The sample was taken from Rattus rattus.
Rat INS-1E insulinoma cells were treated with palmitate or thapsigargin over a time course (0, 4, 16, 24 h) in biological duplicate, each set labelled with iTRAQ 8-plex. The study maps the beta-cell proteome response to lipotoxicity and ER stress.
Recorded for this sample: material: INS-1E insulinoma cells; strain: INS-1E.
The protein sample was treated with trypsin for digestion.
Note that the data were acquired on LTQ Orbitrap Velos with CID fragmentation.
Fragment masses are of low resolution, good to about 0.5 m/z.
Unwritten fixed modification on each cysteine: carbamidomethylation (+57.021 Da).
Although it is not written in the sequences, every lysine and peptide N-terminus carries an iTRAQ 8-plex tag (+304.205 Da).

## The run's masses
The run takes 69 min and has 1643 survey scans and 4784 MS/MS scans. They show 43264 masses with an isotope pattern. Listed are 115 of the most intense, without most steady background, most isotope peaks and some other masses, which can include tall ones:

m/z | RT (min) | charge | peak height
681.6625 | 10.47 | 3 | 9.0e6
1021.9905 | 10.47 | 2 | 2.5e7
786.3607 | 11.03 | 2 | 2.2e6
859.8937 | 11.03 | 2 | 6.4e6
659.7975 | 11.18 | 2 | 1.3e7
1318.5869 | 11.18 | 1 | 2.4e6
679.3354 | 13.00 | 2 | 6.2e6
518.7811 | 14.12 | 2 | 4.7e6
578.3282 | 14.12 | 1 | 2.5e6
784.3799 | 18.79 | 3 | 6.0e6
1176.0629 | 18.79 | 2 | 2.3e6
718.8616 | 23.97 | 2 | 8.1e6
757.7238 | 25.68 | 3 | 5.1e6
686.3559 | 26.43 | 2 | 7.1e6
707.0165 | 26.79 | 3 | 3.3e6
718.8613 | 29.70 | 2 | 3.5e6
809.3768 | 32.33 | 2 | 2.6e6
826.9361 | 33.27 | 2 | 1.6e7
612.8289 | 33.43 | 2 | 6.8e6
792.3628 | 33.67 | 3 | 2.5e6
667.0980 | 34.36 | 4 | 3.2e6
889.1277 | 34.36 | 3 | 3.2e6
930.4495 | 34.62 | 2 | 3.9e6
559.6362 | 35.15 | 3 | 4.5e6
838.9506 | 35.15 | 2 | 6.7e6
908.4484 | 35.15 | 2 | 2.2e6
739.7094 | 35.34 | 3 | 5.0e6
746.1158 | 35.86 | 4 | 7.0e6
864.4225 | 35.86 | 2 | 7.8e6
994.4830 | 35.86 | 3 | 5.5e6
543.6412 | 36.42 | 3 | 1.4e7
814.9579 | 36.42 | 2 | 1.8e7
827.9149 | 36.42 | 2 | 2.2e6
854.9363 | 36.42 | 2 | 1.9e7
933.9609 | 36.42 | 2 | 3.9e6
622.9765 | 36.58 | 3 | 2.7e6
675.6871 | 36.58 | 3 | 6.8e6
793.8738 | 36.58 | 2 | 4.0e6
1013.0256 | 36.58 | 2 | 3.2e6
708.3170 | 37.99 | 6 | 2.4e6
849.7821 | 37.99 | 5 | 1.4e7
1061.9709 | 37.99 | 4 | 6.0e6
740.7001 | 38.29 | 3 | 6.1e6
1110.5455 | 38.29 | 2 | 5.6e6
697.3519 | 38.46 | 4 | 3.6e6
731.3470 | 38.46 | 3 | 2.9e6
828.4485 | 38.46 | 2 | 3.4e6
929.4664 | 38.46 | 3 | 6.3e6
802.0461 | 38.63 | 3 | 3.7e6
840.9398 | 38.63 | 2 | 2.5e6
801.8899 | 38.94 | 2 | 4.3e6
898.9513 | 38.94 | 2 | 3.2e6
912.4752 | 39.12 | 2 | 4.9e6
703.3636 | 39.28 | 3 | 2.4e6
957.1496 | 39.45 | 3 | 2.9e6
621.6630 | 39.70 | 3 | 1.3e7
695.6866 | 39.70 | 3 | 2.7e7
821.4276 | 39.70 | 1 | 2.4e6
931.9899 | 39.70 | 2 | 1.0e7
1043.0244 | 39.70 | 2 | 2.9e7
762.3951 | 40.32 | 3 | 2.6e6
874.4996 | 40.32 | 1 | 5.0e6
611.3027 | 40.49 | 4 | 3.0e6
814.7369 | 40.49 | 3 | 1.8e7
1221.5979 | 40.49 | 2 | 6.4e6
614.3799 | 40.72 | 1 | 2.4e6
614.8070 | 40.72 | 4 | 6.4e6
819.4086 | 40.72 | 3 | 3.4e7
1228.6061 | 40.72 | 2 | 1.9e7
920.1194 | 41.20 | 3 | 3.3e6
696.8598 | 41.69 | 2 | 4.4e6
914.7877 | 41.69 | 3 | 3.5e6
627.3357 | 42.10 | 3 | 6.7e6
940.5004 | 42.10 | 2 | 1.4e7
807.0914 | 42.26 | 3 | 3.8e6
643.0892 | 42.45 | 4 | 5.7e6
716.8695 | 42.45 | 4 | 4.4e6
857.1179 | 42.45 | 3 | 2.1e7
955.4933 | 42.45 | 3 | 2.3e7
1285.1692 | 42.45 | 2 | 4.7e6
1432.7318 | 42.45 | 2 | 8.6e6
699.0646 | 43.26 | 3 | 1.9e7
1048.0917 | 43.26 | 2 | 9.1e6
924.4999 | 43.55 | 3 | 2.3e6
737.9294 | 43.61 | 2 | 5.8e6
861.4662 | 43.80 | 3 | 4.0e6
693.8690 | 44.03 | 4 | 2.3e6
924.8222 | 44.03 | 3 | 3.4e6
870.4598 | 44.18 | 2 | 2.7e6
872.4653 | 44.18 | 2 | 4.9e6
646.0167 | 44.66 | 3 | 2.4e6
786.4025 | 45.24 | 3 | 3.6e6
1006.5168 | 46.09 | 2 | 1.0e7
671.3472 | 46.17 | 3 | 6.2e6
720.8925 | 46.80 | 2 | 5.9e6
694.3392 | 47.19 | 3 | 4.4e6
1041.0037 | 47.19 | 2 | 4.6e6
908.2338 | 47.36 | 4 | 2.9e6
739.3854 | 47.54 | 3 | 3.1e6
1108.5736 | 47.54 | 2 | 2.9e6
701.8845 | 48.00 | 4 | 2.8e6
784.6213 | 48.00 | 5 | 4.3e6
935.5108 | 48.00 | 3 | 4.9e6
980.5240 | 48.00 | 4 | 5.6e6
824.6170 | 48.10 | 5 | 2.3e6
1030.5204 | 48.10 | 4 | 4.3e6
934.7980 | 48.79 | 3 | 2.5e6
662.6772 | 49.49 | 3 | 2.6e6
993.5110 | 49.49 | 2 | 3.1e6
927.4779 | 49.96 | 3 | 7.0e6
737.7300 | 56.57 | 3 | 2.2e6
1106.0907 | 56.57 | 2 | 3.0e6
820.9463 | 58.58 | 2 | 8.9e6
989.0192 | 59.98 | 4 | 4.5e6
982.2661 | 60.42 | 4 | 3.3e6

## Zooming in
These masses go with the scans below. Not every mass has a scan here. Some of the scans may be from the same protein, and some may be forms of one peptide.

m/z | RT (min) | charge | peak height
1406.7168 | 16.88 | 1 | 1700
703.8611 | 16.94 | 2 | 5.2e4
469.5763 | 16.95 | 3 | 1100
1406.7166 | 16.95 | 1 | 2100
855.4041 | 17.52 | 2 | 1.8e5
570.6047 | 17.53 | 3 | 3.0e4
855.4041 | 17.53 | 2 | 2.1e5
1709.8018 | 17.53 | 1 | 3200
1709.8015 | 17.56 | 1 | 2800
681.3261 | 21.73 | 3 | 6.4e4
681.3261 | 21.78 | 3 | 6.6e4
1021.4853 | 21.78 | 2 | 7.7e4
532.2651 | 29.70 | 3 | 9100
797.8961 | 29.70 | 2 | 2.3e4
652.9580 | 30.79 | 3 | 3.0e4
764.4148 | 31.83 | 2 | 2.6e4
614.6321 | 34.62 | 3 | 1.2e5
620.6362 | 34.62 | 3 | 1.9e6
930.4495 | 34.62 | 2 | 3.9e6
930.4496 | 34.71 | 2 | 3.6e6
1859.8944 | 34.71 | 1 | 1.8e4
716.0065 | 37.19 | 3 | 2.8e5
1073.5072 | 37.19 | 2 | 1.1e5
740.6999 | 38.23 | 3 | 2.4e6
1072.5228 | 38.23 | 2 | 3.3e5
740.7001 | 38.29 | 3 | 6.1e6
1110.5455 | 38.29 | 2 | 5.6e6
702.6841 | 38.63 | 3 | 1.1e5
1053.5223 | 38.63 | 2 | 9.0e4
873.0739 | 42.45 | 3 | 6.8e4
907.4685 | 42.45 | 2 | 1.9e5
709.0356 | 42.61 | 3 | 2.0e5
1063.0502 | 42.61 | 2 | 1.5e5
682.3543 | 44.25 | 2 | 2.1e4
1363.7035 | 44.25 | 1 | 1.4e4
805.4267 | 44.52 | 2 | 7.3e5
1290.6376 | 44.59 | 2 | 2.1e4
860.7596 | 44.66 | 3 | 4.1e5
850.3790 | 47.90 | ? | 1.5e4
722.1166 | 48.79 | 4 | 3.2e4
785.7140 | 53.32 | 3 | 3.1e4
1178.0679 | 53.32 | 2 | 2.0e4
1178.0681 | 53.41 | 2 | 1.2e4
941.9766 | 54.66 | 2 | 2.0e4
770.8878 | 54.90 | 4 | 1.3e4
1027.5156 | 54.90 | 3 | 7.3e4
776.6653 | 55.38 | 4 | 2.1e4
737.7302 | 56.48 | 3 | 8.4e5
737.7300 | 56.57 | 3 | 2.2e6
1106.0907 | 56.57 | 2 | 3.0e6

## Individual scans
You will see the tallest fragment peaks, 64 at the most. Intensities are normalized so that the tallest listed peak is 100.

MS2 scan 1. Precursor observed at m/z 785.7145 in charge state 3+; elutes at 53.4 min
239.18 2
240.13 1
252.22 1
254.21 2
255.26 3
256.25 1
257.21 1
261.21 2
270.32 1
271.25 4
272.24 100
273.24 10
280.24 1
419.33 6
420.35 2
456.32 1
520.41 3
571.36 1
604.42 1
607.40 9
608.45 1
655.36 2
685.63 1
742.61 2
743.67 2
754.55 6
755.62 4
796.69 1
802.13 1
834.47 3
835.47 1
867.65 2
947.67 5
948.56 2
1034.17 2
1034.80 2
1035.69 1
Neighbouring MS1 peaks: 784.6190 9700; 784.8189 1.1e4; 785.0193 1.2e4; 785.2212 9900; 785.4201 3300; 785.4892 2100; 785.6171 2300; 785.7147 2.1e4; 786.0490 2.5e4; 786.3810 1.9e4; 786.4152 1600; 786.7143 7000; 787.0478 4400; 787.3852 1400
Hits:
  DLDDALSM[Oxidation]CFLFSTFPR [high]
Protein: Pescadillo homolog (Pes1, Q3B8N8, Rattus norvegicus)
Identified fragments:
- y2, 272.24
- y3, 419.33
- y4, 520.41
- y5, 607.40
- y6, 754.55
- y7, 867.65
- b1, 420.35
- b5, 834.47
- b6, 947.67
- y2-H2O, 254.21
- y2-NH3, 255.26
- y5 M+1, 608.45
- b5 M+1, 835.47
- b6 M+1, 948.56

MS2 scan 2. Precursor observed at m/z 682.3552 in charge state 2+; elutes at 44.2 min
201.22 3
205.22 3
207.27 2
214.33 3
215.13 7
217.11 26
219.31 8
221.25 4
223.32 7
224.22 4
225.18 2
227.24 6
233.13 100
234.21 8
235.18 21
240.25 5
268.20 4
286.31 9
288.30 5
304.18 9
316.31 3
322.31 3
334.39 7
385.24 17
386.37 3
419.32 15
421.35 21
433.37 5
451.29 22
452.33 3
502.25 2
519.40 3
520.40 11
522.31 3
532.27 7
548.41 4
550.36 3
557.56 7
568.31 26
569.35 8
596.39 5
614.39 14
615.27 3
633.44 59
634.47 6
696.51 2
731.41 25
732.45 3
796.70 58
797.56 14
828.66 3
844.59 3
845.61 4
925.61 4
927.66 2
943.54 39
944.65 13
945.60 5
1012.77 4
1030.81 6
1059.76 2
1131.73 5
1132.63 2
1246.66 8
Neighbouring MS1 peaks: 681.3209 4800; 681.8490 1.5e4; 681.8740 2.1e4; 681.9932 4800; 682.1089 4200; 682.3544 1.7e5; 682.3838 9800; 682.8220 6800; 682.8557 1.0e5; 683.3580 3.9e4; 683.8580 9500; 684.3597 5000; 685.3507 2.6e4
Hits:
  NTLYFSTDV [high]
Protein: Active breakpoint cluster region-related protein (Abr, A0A0G2JTR4, Rattus norvegicus)
Identified fragments:
- y2, 233.13
- y4, 421.35
- y5, 568.31
- y6, 731.41
- y7, 844.59
- b1, 419.32
- b2, 520.40
- b3, 633.44
- b4, 796.70
- b5, 943.54
- b7, 1131.73
- b8, 1246.66
- y2-H2O, 215.13
- y5-H2O, 550.36
- b2-H2O, 502.25
- b5-H2O, 925.61
- y5 M+1, 569.35
- b3 M+1, 634.47
- y6 M+1, 732.45
- b4 M+1, 797.56
- b5 M+1, 944.65
- b7 M+1, 1132.63

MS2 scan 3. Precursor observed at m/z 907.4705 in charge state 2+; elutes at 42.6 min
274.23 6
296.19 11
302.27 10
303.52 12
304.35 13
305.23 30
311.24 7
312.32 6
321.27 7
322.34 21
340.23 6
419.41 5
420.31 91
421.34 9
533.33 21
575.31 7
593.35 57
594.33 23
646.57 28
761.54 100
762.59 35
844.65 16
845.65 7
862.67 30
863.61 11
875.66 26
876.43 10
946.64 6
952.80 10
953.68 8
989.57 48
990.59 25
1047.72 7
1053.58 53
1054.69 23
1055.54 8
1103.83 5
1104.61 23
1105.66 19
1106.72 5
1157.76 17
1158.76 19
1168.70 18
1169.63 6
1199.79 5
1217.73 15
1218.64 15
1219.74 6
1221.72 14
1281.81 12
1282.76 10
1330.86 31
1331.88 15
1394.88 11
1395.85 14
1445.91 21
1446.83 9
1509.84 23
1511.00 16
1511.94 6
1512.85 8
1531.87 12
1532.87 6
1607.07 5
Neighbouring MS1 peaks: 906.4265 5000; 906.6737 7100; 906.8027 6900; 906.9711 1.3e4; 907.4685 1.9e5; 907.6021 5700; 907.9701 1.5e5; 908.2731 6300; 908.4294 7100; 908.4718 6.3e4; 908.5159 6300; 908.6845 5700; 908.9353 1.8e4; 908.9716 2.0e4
Hits:
  DIIDTPM[Oxidation]DFATVR [high]
Protein: Pleckstrin homology domain interacting protein (Phip, F1M3B3, Rattus norvegicus)
Identified fragments:
- y2, 274.23
- y5, 593.35
- y9, 1053.58
- y10, 1168.70
- y11, 1281.81
- y12, 1394.88
- b1, 420.31
- b2, 533.33
- b3, 646.57
- b4, 761.54
- b5, 862.67
- b8, 1221.72
- y5-H2O, 575.31
- y7-H2O++, 419.41
- b5-H2O, 844.65
- a11, 1512.85
- b1 M+1, 421.34
- y5 M+1, 594.33
- b4 M+1, 762.59
- b5-H2O M+1, 845.65
- b5 M+1, 863.61
- y9 M+1, 1054.69
- y10 M+1, 1169.63
- y11 M+1, 1282.76

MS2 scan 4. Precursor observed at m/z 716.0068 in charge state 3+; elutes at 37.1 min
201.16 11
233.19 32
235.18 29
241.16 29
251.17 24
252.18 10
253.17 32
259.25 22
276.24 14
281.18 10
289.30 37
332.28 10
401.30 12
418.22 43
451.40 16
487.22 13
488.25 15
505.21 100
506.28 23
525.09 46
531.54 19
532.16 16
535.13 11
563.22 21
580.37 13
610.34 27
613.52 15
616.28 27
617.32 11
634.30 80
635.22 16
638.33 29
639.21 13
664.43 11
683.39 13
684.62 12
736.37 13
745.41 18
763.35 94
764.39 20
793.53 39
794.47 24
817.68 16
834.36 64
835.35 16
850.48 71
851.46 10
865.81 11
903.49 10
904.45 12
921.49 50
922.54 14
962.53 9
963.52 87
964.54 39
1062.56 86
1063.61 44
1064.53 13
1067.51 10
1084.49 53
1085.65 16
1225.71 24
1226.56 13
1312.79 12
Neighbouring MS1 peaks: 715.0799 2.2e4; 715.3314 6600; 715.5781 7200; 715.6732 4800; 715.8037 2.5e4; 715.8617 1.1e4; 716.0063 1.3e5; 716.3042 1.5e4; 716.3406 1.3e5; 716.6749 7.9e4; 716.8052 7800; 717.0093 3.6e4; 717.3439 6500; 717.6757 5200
Hits:
  TEEGEIVYSAEESENR [high]
Protein: Heterogeneous nuclear ribonucleoprotein L-like (Hnrnpll, A0ABK0M262, Rattus norvegicus)
Identified fragments:
- y2, 289.30
- y3, 418.22
- y4, 505.21
- y4++, 253.17
- y5, 634.30
- y6, 763.35
- y7, 834.36
- y8, 921.49
- y9, 1084.49
- b3, 664.43
- b5, 850.48
- b6, 963.52
- b7, 1062.56
- b8, 1225.71
- b8++, 613.52
- b9, 1312.79
- y4-H2O, 487.22
- y4-NH3, 488.25
- y5-H2O, 616.28
- y6-H2O, 745.41
- b10-H2O++, 683.39
- y4 M+1, 506.28
- y5 M+1, 635.22
- y6 M+1, 764.39
- y7 M+1, 835.35
- b5 M+1, 851.46
- y8 M+1, 922.54
- b6 M+1, 964.54
- b7 M+1, 1063.61
- y9 M+1, 1085.65
- b8 M+1, 1226.56

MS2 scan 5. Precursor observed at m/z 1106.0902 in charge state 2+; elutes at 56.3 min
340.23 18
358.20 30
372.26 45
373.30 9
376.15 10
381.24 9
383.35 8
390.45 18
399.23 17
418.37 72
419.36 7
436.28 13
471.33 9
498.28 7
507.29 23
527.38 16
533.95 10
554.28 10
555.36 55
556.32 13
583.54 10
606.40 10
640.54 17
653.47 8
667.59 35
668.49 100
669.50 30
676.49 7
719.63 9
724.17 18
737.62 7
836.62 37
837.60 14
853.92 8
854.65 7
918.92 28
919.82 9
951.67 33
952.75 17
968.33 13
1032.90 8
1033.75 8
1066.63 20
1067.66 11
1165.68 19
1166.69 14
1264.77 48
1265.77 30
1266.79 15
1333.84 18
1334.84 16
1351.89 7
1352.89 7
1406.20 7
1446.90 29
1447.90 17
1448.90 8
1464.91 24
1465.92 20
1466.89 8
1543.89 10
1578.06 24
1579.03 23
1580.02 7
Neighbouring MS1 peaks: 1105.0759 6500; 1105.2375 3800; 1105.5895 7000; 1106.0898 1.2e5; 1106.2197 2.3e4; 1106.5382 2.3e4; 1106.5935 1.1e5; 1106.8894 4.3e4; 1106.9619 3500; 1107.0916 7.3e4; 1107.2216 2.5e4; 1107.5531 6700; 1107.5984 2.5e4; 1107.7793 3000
Hits:
  LHLPADDVVSIIEEVEE [high]
Protein: Neurosecretory protein VGF (Vgf, P20156, Rattus norvegicus)
Identified fragments:
- y3, 376.15
- y14, 1543.89
- b1, 418.37
- b2, 555.36
- b3, 668.49
- b5, 836.62
- b6, 951.67
- b7, 1066.63
- b8, 1165.68
- b8++, 583.54
- b9, 1264.77
- b10, 1351.89
- b10++, 676.49
- b11, 1464.91
- b12, 1578.06
- b15++, 968.33
- y3-H2O, 358.20
- b10-H2O, 1333.84
- b10-H2O++, 667.59
- a1, 390.45
- a2, 527.38
- a3, 640.54
- a4, 737.62
- b11-H2O or y13, 1446.90
- b1 M+1, 419.36
- b2 M+1, 556.32
- b3 M+1, 669.50
- b5 M+1, 837.60
- b6 M+1, 952.75
- b7 M+1, 1067.66
- b8 M+1, 1166.69
- b9 M+1, 1265.77
- b10-H2O M+1, 1334.84
- b10 M+1, 1352.89
- b11 M+1, 1465.92
- b12 M+1, 1579.03

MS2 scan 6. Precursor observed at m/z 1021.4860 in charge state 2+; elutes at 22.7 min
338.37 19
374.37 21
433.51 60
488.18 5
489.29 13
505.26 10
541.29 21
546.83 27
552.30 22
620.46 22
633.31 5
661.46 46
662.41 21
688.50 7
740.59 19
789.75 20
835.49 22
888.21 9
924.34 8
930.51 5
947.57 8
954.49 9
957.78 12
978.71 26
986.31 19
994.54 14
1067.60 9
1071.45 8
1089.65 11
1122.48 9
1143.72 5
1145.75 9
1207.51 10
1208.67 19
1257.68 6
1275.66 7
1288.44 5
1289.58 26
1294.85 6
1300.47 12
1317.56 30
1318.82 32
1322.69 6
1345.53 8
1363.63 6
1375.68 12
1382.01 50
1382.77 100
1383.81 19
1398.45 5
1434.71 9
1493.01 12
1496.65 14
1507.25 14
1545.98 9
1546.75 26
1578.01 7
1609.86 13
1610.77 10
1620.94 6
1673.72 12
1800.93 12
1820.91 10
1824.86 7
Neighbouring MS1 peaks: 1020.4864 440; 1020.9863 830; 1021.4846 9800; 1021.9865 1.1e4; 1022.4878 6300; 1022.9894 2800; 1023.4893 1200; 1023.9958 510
Hits:
  QIDSSPVGGETDEM[Oxidation]TR [high]
Protein: Protein transport protein sec16 (Sec16a, A0A8I5ZTA3, Rattus norvegicus)
Identified fragments:
- y4, 552.30
- y8, 954.49
- y11, 1207.51
- y14, 1496.65
- y15, 1609.86
- b1, 433.51
- b3, 661.46
- b5, 835.49
- b9, 1145.75
- b11, 1375.68
- y9-NH3, 994.54
- y10-H2O++, 546.83
- y13-H2O, 1363.63
- b10-NH3, 1257.68
- a3, 633.31
- b3 M+1, 662.41
- y15 M+1, 1610.77

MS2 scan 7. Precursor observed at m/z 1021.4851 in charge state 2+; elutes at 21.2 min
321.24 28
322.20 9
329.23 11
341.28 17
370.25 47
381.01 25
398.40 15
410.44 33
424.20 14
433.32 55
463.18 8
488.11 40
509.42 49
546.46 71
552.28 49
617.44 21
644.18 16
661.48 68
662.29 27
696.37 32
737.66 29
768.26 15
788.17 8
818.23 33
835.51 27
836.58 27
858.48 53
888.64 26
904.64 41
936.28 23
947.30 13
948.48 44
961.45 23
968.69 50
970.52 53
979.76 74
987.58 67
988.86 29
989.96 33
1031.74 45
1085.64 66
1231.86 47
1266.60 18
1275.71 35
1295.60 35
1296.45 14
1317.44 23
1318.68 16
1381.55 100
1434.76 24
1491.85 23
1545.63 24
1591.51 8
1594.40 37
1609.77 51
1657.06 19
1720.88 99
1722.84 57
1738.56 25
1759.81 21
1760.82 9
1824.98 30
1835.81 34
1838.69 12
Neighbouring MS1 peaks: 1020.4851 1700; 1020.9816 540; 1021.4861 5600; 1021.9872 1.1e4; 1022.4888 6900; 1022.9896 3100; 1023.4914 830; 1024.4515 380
The same precursor as scan 6, but 2 min earlier. The peaks in common include scan 6's b1, b3, b5, y4 and y15.
Hits:
  QIDSSPVGGETDEM[Oxidation]TR [fairly high]
Protein: Protein transport protein sec16 (Sec16a, A0A8I5ZTA3, Rattus norvegicus)
Identified fragments:
- y4, 552.28
- y6, 768.26
- y13, 1381.55
- y15, 1609.77
- b1, 433.32
- b2, 546.46
- b3, 661.48
- b5, 835.51
- b7, 1031.74
- b3 M+1, 662.29

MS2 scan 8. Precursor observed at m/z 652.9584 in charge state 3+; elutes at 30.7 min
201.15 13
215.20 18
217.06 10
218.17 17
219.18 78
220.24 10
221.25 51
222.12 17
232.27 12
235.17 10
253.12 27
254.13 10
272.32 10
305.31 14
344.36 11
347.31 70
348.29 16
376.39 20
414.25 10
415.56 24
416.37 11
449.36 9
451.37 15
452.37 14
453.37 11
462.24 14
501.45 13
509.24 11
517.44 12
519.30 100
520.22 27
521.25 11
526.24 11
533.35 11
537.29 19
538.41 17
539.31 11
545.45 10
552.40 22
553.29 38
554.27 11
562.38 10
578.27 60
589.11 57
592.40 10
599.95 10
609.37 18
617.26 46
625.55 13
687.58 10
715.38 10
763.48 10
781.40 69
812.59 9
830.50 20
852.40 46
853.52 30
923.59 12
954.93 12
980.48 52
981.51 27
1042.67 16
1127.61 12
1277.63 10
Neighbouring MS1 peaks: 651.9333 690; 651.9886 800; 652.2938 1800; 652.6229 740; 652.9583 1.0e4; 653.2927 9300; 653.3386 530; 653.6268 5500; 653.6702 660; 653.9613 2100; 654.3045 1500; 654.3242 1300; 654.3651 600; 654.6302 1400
Hits:
  SGEHDFGAAFDGDGDR [high]
Protein: Phosphoglucomutase-1 (Pgm1, P38652, Rattus norvegicus)
Identified fragments:
- y3, 347.31
- y4, 462.24
- y5, 519.30
- y7, 781.40
- y8, 852.40
- y9, 923.59
- y10, 980.48
- y11, 1127.61
- b2, 449.36
- b3, 578.27
- b4, 715.38
- b5, 830.50
- b8++, 553.29
- b9++, 589.11
- y6-NH3, 617.26
- y5 M+1, 520.22
- y8 M+1, 853.52
- y10 M+1, 981.51

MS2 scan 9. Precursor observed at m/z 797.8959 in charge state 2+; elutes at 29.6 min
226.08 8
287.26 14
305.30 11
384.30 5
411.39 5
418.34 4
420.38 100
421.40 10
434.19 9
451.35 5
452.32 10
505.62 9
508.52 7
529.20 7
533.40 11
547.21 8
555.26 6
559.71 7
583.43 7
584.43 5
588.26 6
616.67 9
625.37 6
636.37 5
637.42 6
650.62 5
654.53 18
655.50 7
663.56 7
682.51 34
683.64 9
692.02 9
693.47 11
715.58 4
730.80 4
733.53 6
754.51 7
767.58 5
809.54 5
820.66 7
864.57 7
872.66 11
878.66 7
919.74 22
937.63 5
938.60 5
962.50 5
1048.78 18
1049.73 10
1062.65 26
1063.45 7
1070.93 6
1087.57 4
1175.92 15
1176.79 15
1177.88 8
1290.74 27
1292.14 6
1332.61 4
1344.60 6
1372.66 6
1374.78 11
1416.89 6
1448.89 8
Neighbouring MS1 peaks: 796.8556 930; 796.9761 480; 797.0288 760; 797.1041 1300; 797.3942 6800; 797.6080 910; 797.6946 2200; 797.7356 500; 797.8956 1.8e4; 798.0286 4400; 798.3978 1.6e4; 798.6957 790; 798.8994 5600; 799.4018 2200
Hits:
  DLTGEVEENER [high]
Protein: Synergin gamma (Synrg, Q9JKC9, Rattus norvegicus)
Identified fragments:
- y3, 418.34
- y9, 1062.65
- y10, 1175.92
- b1, 420.38
- b2, 533.40
- b5, 820.66
- b6, 919.74
- b7, 1048.78
- y2-NH3, 287.26
- b3-H2O, 616.67
- a2, 505.62
- a4, 663.56
- b1 M+1, 421.40
- b7 M+1, 1049.73
- y9 M+1, 1063.45

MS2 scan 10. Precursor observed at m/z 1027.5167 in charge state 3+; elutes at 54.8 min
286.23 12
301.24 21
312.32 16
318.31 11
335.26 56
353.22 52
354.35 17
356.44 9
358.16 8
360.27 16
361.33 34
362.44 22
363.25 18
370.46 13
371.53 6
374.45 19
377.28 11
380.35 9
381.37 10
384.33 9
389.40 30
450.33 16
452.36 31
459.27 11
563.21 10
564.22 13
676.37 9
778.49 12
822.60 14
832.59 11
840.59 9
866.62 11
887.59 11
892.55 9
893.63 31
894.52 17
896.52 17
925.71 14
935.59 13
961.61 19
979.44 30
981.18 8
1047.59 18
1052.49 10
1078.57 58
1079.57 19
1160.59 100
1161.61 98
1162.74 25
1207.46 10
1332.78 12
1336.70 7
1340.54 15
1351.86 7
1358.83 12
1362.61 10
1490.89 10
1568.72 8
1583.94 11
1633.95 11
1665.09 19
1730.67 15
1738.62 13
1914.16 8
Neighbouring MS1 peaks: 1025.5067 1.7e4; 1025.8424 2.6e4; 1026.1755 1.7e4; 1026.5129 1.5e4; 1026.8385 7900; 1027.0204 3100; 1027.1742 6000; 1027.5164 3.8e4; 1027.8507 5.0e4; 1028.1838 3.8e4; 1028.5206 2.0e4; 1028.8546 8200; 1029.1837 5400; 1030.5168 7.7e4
Hits:
  M[Oxidation]PGTDAPGIPAALAFGSQVSDTLLDCR [high]
Protein: Dynactin subunit 1 (Dctn1, P28023, Rattus norvegicus)
Identified fragments:
- y2, 335.26
- y3, 450.33
- y4, 563.21
- y5, 676.37
- y6++, 389.40
- y7, 892.55
- y8, 979.44
- y9, 1078.57
- y14, 1568.72
- b1, 452.36
- b5, 822.60
- b6, 893.63
- b8, 1047.59
- b9, 1160.59
- b14, 1583.94
- y12-H2O, 1332.78
- y15-H2O++, 832.59
- y9 M+1, 1079.57

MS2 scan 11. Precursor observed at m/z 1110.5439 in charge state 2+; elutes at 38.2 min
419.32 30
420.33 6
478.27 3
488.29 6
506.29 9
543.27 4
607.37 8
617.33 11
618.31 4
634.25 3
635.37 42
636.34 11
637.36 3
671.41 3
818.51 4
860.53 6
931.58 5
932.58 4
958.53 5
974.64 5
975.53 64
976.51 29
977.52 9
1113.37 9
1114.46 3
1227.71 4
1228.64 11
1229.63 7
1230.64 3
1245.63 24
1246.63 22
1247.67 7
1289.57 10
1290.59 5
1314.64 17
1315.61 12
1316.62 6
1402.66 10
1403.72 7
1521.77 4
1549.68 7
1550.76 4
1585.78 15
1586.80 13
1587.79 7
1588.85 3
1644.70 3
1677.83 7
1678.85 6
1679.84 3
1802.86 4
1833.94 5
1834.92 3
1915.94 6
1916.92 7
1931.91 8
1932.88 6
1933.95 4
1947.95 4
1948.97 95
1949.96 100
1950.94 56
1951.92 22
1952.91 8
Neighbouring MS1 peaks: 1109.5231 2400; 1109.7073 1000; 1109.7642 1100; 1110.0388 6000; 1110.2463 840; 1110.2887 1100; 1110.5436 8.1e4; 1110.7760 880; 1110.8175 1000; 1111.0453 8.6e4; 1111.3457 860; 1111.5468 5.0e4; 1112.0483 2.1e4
Hits:
  NSEPQDQGELFQGVDPR [high]
Protein: Neurosecretory protein VGF (Vgf, P20156, Rattus norvegicus)
Identified fragments:
- y5, 543.27
- y6, 671.41
- y7, 818.51
- y8, 931.58
- y11, 1245.63
- y14, 1585.78
- b1, 419.32
- b2, 506.29
- b3, 635.37
- b5, 860.53
- b6, 975.53
- b9, 1289.57
- b10, 1402.66
- b11, 1549.68
- b12, 1677.83
- b14, 1833.94
- b15, 1948.97
- y11-H2O, 1227.71
- y11-NH3, 1228.64
- b2-H2O, 488.29
- b3-H2O, 617.33
- b6-NH3, 958.53
- b15-NH3, 1931.91
- a2, 478.27
- a3, 607.37
- a11, 1521.77
- b1 M+1, 420.33
- b3 M+1, 636.34
- y8 M+1, 932.58
- b6 M+1, 976.51
- y11-NH3 M+1, 1229.63
- y11 M+1, 1246.63
- b9 M+1, 1290.59
- b10 M+1, 1403.72
- b11 M+1, 1550.76
- y14 M+1, 1586.80
- b12 M+1, 1678.85
- b14 M+1, 1834.92
- b15-NH3 M+1, 1932.88
- b15 M+1, 1949.96

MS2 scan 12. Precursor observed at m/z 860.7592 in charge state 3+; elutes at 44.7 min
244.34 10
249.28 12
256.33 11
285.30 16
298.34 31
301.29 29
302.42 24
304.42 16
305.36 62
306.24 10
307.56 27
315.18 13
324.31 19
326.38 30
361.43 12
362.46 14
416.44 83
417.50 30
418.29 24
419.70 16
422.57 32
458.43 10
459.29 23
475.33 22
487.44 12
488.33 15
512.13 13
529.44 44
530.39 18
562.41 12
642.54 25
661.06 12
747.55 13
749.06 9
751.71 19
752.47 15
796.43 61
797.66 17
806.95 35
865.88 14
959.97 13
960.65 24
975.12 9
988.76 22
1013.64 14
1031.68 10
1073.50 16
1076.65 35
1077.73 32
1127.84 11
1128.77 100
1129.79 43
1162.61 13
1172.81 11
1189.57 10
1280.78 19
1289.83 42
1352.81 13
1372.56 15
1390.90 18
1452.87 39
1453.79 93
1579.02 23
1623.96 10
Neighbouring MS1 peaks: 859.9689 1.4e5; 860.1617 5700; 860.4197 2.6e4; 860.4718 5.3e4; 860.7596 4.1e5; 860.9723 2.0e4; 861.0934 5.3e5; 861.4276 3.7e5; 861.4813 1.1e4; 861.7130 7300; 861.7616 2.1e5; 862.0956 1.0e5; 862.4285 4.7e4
Hits:
  GLEM[Oxidation]DPIDCTPPEYILPGSR [high]
Protein: Clustered mitochondria protein homolog (Cluh, A0A0U1RRV5, Rattus norvegicus)
Identified fragments:
- y4, 416.44
- y5, 529.44
- y6, 642.54
- y9, 1031.68
- y10, 1128.77
- b1, 362.46
- b2, 475.33
- b7, 1076.65
- b10, 1452.87
- y2-H2O, 244.34
- y3-H2O, 301.29
- y9-H2O, 1013.64
- y4 M+1, 417.50
- y5 M+1, 530.39
- y10 M+1, 1129.79

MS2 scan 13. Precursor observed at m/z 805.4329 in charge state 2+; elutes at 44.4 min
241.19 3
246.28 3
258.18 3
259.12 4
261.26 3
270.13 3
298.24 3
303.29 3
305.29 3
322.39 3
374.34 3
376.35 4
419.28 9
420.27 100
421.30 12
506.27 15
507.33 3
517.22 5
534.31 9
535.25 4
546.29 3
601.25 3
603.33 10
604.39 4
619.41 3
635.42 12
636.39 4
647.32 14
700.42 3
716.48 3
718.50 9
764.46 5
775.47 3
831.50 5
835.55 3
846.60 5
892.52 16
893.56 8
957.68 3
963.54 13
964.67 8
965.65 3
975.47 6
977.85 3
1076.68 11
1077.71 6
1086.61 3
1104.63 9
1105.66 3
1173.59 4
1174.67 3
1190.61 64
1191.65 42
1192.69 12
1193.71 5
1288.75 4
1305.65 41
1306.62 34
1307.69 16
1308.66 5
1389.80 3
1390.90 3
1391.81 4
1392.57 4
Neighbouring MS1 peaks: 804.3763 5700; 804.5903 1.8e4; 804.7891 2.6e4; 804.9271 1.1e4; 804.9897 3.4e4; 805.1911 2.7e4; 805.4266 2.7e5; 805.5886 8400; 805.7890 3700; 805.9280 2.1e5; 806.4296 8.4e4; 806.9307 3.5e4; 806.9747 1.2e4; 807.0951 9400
Hits:
  N[Deamidated]NLAGAEELFAR [low]
  NN[Deamidated]LAGAEELFAR [very low]
The fragments leave the site open.
Protein: Clathrin heavy chain 1 (Cltc, P11442, Rattus norvegicus)
Identified fragments for the first candidate:
- y2, 246.28
- y5, 635.42
- y6, 764.46
- y7, 835.55
- y8, 892.52
- y9, 963.54
- y10, 1076.68
- y11, 1190.61
- b1, 420.27
- b2, 534.31
- b3, 647.32
- b4, 718.50
- b5, 775.47
- b6, 846.60
- b7, 975.47
- b8, 1104.63
- y11-NH3, 1173.59
- b2-NH3, 517.22
- b4-H2O, 700.42
- b7-H2O, 957.68
- b8-H2O, 1086.61
- a3, 619.41
- y4 or a2, 506.27
- b1 M+1, 421.30
- b2 M+1, 535.25
- y5 M+1, 636.39
- y8 M+1, 893.56
- y9 M+1, 964.67
- y10 M+1, 1077.71
- b8 M+1, 1105.66
- y11-NH3 M+1, 1174.67
- y11 M+1, 1191.65

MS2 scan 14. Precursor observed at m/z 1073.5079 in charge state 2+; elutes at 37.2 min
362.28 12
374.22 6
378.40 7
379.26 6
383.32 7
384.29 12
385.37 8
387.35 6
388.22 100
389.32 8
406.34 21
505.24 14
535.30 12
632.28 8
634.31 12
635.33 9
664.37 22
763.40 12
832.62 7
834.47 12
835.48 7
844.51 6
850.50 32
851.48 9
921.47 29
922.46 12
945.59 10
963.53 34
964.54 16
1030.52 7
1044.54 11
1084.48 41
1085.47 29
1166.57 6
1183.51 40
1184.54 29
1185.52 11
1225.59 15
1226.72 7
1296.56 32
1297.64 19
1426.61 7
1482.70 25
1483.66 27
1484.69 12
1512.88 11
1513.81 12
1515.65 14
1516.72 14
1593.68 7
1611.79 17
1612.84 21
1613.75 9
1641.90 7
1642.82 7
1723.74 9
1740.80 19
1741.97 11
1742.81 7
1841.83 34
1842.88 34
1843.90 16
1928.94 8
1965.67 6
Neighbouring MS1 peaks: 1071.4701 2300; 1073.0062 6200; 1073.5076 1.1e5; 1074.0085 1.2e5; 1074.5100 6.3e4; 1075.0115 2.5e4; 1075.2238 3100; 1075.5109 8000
Same neutral mass as scan 4, in a different charge state and at about the same time. The peaks in common include scan 4's b6, b8, y4, y5, y6, y7, y8 and y9.
Hits:
  TEEGEIVYSAEESENR [high]
Protein: Heterogeneous nuclear ribonucleoprotein L-like (Hnrnpll, A0ABK0M262, Rattus norvegicus)
Identified fragments:
- y4, 505.24
- y5, 634.31
- y6, 763.40
- y7, 834.47
- y8, 921.47
- y9, 1084.48
- y10, 1183.51
- y11, 1296.56
- y13, 1482.70
- y14, 1611.79
- y15, 1740.80
- b1, 406.34
- b2, 535.30
- b3, 664.37
- b5, 850.50
- b6, 963.53
- b8, 1225.59
- b11, 1512.88
- b12, 1641.90
- y10-NH3, 1166.57
- y14-H2O, 1593.68
- y15-NH3, 1723.74
- b5-H2O, 832.62
- b6-H2O, 945.59
- b7-H2O, 1044.54
- a1, 378.40
- y7 M+1, 835.48
- b5 M+1, 851.48
- y8 M+1, 922.46
- b6 M+1, 964.54
- y9 M+1, 1085.47
- y10 M+1, 1184.54
- b8 M+1, 1226.72
- y11 M+1, 1297.64
- y13 M+1, 1483.66
- b11 M+1, 1513.81
- y14 M+1, 1612.84
- b12 M+1, 1642.82
- y15 M+1, 1741.97

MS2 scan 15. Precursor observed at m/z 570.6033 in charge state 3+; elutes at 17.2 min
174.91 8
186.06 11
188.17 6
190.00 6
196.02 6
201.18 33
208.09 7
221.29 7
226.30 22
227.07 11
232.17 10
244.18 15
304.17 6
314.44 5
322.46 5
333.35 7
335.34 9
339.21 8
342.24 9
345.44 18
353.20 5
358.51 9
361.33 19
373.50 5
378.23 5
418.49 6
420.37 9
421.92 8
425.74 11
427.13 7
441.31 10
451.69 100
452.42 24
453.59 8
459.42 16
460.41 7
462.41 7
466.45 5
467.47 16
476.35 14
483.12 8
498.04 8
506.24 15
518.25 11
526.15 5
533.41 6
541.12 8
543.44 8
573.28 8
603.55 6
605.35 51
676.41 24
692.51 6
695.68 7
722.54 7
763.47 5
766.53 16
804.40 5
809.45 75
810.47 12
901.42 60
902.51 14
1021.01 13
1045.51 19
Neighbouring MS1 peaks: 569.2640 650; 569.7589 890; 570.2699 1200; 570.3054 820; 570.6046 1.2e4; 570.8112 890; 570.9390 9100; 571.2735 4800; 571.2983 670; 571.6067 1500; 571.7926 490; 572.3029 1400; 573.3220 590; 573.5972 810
Hits:
  FNQDPQAEDEGR [high]
Protein: Arginyl-tRNA--protein transferase 1 (Ate1, A0A8I6AL43, Rattus norvegicus)
Identified fragments:
- y2, 232.17
- y3, 361.33
- y4, 476.35
- y5, 605.35
- y6, 676.41
- y7, 804.40
- y8, 901.42
- y8++, 451.69
- b1, 452.42
- b4, 809.45
- b6++, 518.25
- b1 M+1, 453.59
- b4 M+1, 810.47
- y8 M+1, 902.51

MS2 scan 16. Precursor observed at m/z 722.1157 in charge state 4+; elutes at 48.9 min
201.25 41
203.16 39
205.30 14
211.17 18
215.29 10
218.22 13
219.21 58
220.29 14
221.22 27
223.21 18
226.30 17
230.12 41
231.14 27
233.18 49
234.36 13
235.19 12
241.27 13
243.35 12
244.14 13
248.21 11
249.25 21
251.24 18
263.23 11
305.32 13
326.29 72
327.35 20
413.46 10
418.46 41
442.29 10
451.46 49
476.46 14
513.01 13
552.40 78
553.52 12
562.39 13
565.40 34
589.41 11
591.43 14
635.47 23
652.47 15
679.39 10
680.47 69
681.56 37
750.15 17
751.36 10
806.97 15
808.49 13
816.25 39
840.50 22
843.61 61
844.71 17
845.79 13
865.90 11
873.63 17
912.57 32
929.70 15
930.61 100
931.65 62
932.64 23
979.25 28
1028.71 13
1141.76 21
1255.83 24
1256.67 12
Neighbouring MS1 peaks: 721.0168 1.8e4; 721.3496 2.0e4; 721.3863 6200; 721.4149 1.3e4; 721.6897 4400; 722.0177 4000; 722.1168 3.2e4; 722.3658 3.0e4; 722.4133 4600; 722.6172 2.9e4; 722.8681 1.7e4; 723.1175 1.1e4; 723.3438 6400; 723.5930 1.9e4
Hits:
  IFDYSPLDPTQDFNTQM[Oxidation]TK [high]
Protein: Ubiquitin carboxyl-terminal hydrolase (Usp13, A0ABK0M4U5, Rattus norvegicus)
Identified fragments:
- y1, 451.46
- y1++, 226.30
- y2, 552.40
- y11++, 816.25
- y12++, 873.63
- b1, 418.46
- b2, 565.40
- b3, 680.47
- b4, 843.61
- b5, 930.61
- b8, 1255.83
- b5-H2O, 912.57
- a3, 652.47
- y2 M+1, 553.52
- b3 M+1, 681.56
- b4 M+1, 844.71
- b5 M+1, 931.65
- b8 M+1, 1256.67

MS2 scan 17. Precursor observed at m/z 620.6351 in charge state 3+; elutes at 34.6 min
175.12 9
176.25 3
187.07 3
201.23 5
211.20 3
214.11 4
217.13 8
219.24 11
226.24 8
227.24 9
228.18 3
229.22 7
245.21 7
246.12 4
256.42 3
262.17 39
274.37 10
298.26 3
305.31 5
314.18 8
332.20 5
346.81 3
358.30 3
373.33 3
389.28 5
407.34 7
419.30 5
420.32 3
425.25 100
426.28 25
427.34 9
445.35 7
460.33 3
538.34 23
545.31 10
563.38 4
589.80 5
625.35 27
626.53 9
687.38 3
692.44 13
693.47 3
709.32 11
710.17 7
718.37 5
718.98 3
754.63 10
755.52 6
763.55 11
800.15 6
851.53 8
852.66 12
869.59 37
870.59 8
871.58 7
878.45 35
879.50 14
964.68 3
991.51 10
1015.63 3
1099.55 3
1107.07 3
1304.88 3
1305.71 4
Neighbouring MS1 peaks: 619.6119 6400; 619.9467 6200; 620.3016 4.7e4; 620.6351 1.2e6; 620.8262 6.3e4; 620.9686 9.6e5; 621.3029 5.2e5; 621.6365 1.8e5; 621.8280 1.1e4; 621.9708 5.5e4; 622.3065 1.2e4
Hits:
  NGSEADIDESLYSR [high]
Protein: Ubiquitin-like modifier-activating enzyme 1 (Uba1, Q5U300, Rattus norvegicus)
Identified fragments:
- y1, 175.12
- y2, 262.17
- y3, 425.25
- y4, 538.34
- y5, 625.35
- y7, 869.59
- b1, 419.30
- b3, 563.38
- b4, 692.44
- b5, 763.55
- b6, 878.45
- b7, 991.51
- b11++, 718.37
- b12++, 800.15
- y2-NH3, 245.21
- y3-H2O, 407.34
- b11-H2O++, 709.32
- y3 M+1, 426.28
- y5 M+1, 626.53
- b4 M+1, 693.47
- y7 M+1, 870.59
- b6 M+1, 879.50

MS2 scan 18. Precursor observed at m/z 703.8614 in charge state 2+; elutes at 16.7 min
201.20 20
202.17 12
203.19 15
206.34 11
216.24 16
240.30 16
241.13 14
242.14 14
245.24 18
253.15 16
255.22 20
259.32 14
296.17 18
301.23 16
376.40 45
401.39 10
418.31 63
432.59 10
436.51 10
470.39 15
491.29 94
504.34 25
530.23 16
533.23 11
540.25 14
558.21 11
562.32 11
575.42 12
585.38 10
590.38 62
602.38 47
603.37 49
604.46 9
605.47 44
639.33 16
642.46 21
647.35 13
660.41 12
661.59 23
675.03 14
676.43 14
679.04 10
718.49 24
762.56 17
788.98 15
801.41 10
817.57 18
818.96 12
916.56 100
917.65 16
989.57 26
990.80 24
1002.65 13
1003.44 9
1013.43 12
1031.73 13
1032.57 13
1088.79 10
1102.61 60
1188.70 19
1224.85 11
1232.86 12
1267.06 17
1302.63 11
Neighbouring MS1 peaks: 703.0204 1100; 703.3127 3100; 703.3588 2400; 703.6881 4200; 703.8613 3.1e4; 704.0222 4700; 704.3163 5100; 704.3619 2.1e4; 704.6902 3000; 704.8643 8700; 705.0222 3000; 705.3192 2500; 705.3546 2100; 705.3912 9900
Hits:
  ADVVANDAGDR [high]
Protein: Heat shock 70 kDa protein 14 (Hspa14, Q6AYB4, Rattus norvegicus)
Identified fragments:
- y4, 418.31
- y5, 533.23
- y6, 647.35
- y7, 718.49
- y8, 817.57
- y9, 916.56
- y10, 1031.73
- b1, 376.40
- b2, 491.29
- b3, 590.38
- b7, 989.57
- b10, 1232.86
- a3, 562.32
- a4, 661.59
- y9 M+1, 917.65

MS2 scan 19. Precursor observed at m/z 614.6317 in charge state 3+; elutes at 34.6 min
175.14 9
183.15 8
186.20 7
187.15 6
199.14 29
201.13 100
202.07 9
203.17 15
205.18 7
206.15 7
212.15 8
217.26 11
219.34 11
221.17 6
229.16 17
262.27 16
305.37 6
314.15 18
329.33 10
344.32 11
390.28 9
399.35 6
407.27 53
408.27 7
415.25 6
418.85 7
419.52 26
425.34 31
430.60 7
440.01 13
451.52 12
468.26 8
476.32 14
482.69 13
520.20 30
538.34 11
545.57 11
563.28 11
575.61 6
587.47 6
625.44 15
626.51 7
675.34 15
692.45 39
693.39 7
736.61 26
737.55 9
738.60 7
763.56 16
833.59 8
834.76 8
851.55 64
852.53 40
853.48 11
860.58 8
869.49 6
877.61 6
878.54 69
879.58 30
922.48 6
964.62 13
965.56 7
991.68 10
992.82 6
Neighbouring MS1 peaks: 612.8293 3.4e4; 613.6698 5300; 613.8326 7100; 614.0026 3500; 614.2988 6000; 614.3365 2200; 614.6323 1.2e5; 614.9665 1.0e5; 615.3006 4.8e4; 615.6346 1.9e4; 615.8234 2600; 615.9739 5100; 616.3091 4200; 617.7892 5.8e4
Compared with scan 17, the neutral mass is about 18.01 Da lighter. Recurring here: that scan's b5, b6, b7, y1, y2, y3, y4 and y5. Moved by the same mass: that scan's y7 to 851.55.
Hits:
  NGSEADIDE[Dehydrated]SLYSR [low]
  NGSEADID[Dehydrated]ESLYSR [very low]
  NGSEADIDES[Dehydrated]LYSR [very low]
The fragments leave the site open.
Protein: Ubiquitin-like modifier-activating enzyme 1 (Uba1, Q5U300, Rattus norvegicus)
Identified fragments for the first candidate:
- y1, 175.14
- y2, 262.27
- y3, 425.34
- y4, 538.34
- y5, 625.44
- y6, 736.61
- y7, 851.55
- y8, 964.62
- b1, 419.52
- b2, 476.32
- b3, 563.28
- b4, 692.45
- b5, 763.56
- b6, 878.54
- b6++, 440.01
- b7, 991.68
- y3-H2O, 407.27
- b6-H2O, 860.58
- y5 M+1, 626.51
- b4 M+1, 693.39
- y6 M+1, 737.55
- y7 M+1, 852.53
- b6 M+1, 879.58
- y8 M+1, 965.56
- b7 M+1, 992.82

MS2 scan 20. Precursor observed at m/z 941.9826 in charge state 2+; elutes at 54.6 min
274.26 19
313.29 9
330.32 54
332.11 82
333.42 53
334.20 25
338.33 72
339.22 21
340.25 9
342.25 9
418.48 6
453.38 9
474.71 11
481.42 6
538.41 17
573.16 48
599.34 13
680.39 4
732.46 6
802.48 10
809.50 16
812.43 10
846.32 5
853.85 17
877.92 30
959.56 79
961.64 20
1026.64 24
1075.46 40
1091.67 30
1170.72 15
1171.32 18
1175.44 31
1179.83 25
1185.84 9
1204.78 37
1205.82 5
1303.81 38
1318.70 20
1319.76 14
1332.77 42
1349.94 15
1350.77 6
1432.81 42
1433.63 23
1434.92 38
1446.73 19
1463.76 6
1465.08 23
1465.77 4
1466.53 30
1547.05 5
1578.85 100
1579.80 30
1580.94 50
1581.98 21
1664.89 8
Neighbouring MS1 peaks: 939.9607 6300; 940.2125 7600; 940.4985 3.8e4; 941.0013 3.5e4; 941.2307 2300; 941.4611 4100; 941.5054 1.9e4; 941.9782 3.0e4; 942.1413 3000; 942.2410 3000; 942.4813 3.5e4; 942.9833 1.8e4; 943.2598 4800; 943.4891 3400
Hits:
  FLDEDFVFDIYR [fairly high]
Protein: Translation initiation factor eIF2 assembly protein (Cdc123, Q62834, Rattus norvegicus)
Identified fragments:
- y2, 338.33
- y6, 812.43
- y7, 959.56
- y10, 1318.70
- b3, 680.39
- b4, 809.50
- b7, 1170.72
- b9, 1432.81
- y10 M+1, 1319.76
- b9 M+1, 1433.63

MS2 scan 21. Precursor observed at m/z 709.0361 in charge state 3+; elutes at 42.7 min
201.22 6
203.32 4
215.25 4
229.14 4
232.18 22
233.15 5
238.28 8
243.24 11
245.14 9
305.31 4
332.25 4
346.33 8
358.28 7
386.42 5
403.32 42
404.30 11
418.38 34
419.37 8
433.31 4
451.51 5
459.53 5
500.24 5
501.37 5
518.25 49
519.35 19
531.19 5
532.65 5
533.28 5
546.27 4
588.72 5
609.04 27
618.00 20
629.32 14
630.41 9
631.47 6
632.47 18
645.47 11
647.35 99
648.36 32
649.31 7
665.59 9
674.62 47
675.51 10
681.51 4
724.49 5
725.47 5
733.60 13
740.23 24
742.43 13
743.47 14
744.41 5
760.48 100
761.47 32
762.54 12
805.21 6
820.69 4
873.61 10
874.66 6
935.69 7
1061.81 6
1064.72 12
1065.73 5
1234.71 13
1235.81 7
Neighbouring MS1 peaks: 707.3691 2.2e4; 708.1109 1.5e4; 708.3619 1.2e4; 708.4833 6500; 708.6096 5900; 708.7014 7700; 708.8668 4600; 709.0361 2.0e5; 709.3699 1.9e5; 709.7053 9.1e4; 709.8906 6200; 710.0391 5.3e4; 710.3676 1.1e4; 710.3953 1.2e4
Hits:
  LTLTSDESTLIEDGNGR [high]
Protein: Serine incorporator 1 (Serinc1, Q7TNK0, Rattus norvegicus)
Identified fragments:
- y2, 232.18
- y3, 346.33
- y4, 403.32
- y5, 518.25
- y6, 647.35
- y7, 760.48
- y8, 873.61
- b1, 418.38
- b3, 632.47
- b4, 733.60
- b5, 820.69
- b6, 935.69
- b7, 1064.72
- b11++, 740.23
- y2-NH3, 215.25
- y5-H2O, 500.24
- y6-H2O, 629.32
- y7-H2O, 742.43
- y7-NH3, 743.47
- b9-H2O, 1234.71
- b9-H2O++, 618.00
- b10-H2O++, 674.62
- y4 M+1, 404.30
- b1 M+1, 419.37
- y6 M+1, 648.36
- y7-NH3 M+1, 744.41
- y7 M+1, 761.47
- y8 M+1, 874.66
- b7 M+1, 1065.73
- b9-H2O M+1, 1235.81

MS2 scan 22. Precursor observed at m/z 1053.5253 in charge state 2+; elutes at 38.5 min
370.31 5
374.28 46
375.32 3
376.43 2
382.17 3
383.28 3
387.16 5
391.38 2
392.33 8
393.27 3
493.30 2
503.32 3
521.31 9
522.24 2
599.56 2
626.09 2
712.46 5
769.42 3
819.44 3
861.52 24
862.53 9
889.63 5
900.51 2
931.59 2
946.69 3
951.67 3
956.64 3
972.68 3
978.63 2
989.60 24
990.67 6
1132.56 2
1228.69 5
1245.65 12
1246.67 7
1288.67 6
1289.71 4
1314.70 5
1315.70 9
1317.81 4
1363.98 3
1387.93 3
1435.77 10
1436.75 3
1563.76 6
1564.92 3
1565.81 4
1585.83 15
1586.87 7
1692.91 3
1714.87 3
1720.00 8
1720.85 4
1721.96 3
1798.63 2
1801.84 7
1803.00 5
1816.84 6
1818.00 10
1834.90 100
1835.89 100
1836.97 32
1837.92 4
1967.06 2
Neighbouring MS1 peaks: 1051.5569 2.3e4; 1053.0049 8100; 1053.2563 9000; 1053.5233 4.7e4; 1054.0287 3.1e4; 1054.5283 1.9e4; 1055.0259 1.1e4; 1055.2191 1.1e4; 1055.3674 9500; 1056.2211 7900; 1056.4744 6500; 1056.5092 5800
Compared with scan 11, this peptide measures about 114.04 Da lighter. The peaks in common include that scan's y8, y11 and y14. Shifted by that mass: scan 11's b2 to 392.33 (b1 here), b3 to 521.31 (b2 here), b6 to 861.52 (b5 here), b10 to 1288.67 (b9 here), b11 to 1435.77 (b10 here).
Hits:
  SEPQDQGELFQGVDPR [high]
Protein: Neurosecretory protein VGF (Vgf, P20156, Rattus norvegicus)
Identified fragments:
- y3, 387.16
- y8, 931.59
- y11, 1245.65
- y14, 1585.83
- y15, 1714.87
- b1, 392.33
- b2, 521.31
- b5, 861.52
- b6, 989.60
- b9, 1288.67
- b10, 1435.77
- b11, 1563.76
- b13, 1720.00
- b14, 1834.90
- y3-NH3, 370.31
- y11-NH3, 1228.69
- b2-H2O, 503.32
- b14-H2O, 1816.84
- b14-NH3, 1818.00
- a2, 493.30
- b2 M+1, 522.24
- b5 M+1, 862.53
- b6 M+1, 990.67
- y11 M+1, 1246.67
- b9 M+1, 1289.71
- b10 M+1, 1436.75
- b11 M+1, 1564.92
- y14 M+1, 1586.87
- b13 M+1, 1720.85
- b14 M+1, 1835.89

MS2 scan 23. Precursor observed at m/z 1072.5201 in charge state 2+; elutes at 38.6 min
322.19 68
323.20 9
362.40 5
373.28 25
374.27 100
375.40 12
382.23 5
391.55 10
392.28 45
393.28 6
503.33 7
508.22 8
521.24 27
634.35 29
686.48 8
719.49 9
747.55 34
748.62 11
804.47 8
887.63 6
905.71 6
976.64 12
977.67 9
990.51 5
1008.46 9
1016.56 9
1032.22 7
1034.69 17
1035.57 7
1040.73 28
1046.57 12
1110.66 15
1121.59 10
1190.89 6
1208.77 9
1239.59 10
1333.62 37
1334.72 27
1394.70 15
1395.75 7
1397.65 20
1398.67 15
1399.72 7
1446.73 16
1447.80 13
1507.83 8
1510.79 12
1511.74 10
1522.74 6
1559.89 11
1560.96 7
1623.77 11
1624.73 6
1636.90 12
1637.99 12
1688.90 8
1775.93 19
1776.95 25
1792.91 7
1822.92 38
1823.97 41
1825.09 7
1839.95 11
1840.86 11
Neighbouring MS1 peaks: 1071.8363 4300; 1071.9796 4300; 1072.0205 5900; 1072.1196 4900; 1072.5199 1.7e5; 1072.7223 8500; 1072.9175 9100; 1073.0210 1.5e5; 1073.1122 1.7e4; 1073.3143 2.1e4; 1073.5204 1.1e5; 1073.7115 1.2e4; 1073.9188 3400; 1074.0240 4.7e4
Hits:
  SELLGTESSGELEADM[Oxidation]R [high]
Protein: Vesicle transport protein USE1 (Use1, A0A8I6A1D9, Rattus norvegicus)
Identified fragments:
- y2, 322.19
- y4, 508.22
- y10, 1110.66
- y11, 1239.59
- y13, 1397.65
- y14, 1510.79
- y15, 1623.77
- b1, 392.28
- b2, 521.24
- b3, 634.35
- b4, 747.55
- b5, 804.47
- b6, 905.71
- b7, 1034.69
- b8, 1121.59
- b9, 1208.77
- b11, 1394.70
- b12, 1507.83
- b13, 1636.90
- b15, 1822.92
- b2-H2O, 503.33
- b6-H2O, 887.63
- b7-H2O, 1016.56
- b9-H2O, 1190.89
- a4, 719.49
- b1 M+1, 393.28
- b4 M+1, 748.62
- b7 M+1, 1035.57
- b11 M+1, 1395.75
- y13 M+1, 1398.67
- y14 M+1, 1511.74
- y15 M+1, 1624.73
- b13 M+1, 1637.99
- b15 M+1, 1823.97

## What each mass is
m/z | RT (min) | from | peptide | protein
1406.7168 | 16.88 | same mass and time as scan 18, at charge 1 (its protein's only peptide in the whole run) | ADVVANDAGDR | Hspa14 (rests on one peptide)
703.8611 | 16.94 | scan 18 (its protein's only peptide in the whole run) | ADVVANDAGDR | Hspa14 (rests on one peptide)
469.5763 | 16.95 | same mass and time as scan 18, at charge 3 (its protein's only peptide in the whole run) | ADVVANDAGDR | Hspa14 (rests on one peptide)
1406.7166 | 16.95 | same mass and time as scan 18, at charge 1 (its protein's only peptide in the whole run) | ADVVANDAGDR | Hspa14 (rests on one peptide)
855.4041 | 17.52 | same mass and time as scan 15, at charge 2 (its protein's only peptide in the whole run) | FNQDPQAEDEGR | Ate1 (rests on one peptide)
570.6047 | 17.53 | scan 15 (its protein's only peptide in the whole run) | FNQDPQAEDEGR | Ate1 (rests on one peptide)
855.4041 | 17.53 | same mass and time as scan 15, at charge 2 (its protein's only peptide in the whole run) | FNQDPQAEDEGR | Ate1 (rests on one peptide)
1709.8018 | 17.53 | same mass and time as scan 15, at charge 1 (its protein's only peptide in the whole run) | FNQDPQAEDEGR | Ate1 (rests on one peptide)
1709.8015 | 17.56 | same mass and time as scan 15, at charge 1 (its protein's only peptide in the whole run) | FNQDPQAEDEGR | Ate1 (rests on one peptide)
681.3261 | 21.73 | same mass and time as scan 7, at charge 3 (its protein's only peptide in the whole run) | QIDSSPVGGETDEM[Oxidation]TR | Sec16a (rests on one peptide)
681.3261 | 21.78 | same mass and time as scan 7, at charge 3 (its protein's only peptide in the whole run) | QIDSSPVGGETDEM[Oxidation]TR | Sec16a (rests on one peptide)
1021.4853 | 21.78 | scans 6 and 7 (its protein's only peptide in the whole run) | QIDSSPVGGETDEM[Oxidation]TR | Sec16a (rests on one peptide)
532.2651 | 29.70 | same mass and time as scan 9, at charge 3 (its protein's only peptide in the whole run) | DLTGEVEENER | Synrg (rests on one peptide)
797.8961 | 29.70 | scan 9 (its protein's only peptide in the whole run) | DLTGEVEENER | Synrg (rests on one peptide)
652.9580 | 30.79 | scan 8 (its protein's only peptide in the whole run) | SGEHDFGAAFDGDGDR | Pgm1 (rests on one peptide)
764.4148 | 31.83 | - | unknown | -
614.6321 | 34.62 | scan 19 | NGSEADIDE[Dehydrated]SLYSR (site uncertain) | Uba1
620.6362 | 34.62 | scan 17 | NGSEADIDESLYSR | Uba1
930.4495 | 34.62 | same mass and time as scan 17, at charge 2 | NGSEADIDESLYSR | Uba1
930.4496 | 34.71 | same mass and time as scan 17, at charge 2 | NGSEADIDESLYSR | Uba1
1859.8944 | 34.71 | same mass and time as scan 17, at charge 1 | NGSEADIDESLYSR | Uba1
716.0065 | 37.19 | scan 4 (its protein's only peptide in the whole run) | TEEGEIVYSAEESENR | Hnrnpll (rests on one peptide)
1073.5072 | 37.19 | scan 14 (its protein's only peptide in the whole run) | TEEGEIVYSAEESENR | Hnrnpll (rests on one peptide)
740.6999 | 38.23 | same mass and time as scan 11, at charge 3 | NSEPQDQGELFQGVDPR | Vgf
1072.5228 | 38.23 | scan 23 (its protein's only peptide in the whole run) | SELLGTESSGELEADM[Oxidation]R | Use1 (rests on one peptide)
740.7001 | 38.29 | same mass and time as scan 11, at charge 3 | NSEPQDQGELFQGVDPR | Vgf
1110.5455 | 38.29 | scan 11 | NSEPQDQGELFQGVDPR | Vgf
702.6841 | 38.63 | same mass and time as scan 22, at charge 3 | SEPQDQGELFQGVDPR | Vgf
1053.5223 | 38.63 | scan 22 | SEPQDQGELFQGVDPR | Vgf
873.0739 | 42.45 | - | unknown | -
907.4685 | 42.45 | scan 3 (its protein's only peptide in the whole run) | DIIDTPM[Oxidation]DFATVR | Phip (rests on one peptide)
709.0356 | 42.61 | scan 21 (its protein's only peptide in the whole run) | LTLTSDESTLIEDGNGR | Serinc1 (rests on one peptide)
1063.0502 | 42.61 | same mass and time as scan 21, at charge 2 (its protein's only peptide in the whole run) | LTLTSDESTLIEDGNGR | Serinc1 (rests on one peptide)
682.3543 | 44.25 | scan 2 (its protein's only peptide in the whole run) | NTLYFSTDV | Abr (rests on one peptide)
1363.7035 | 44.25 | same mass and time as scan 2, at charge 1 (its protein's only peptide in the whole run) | NTLYFSTDV | Abr (rests on one peptide)
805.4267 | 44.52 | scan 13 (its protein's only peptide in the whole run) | N[Deamidated]NLAGAEELFAR (site uncertain) | Cltc (rests on one peptide)
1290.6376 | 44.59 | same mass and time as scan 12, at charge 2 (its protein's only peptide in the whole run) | GLEM[Oxidation]DPIDCTPPEYILPGSR | Cluh (rests on one peptide)
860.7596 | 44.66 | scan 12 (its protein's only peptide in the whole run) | GLEM[Oxidation]DPIDCTPPEYILPGSR | Cluh (rests on one peptide)
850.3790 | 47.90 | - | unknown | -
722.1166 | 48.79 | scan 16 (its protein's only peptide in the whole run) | IFDYSPLDPTQDFNTQM[Oxidation]TK | Usp13 (rests on one peptide)
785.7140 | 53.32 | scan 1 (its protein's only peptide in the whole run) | DLDDALSM[Oxidation]CFLFSTFPR | Pes1 (rests on one peptide)
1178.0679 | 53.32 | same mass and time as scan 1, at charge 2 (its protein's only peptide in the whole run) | DLDDALSM[Oxidation]CFLFSTFPR | Pes1 (rests on one peptide)
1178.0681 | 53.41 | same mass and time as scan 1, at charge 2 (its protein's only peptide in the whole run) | DLDDALSM[Oxidation]CFLFSTFPR | Pes1 (rests on one peptide)
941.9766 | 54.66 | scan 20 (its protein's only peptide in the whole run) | FLDEDFVFDIYR | Cdc123 (rests on one peptide)
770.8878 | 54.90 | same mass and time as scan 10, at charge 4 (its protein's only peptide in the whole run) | M[Oxidation]PGTDAPGIPAALAFGSQVSDTLLDCR | Dctn1 (rests on one peptide)
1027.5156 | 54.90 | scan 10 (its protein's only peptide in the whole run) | M[Oxidation]PGTDAPGIPAALAFGSQVSDTLLDCR | Dctn1 (rests on one peptide)
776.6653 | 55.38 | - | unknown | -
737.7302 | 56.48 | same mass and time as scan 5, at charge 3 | LHLPADDVVSIIEEVEE | Vgf
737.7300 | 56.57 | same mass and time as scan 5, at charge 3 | LHLPADDVVSIIEEVEE | Vgf
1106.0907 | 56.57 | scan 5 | LHLPADDVVSIIEEVEE | Vgf

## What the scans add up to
- Scans 5, 11 and 22: 3 peptides of Neurosecretory protein VGF (Vgf, P20156, Rattus norvegicus). These scans cover residues 65-81 and 466-482 of its 617 residues.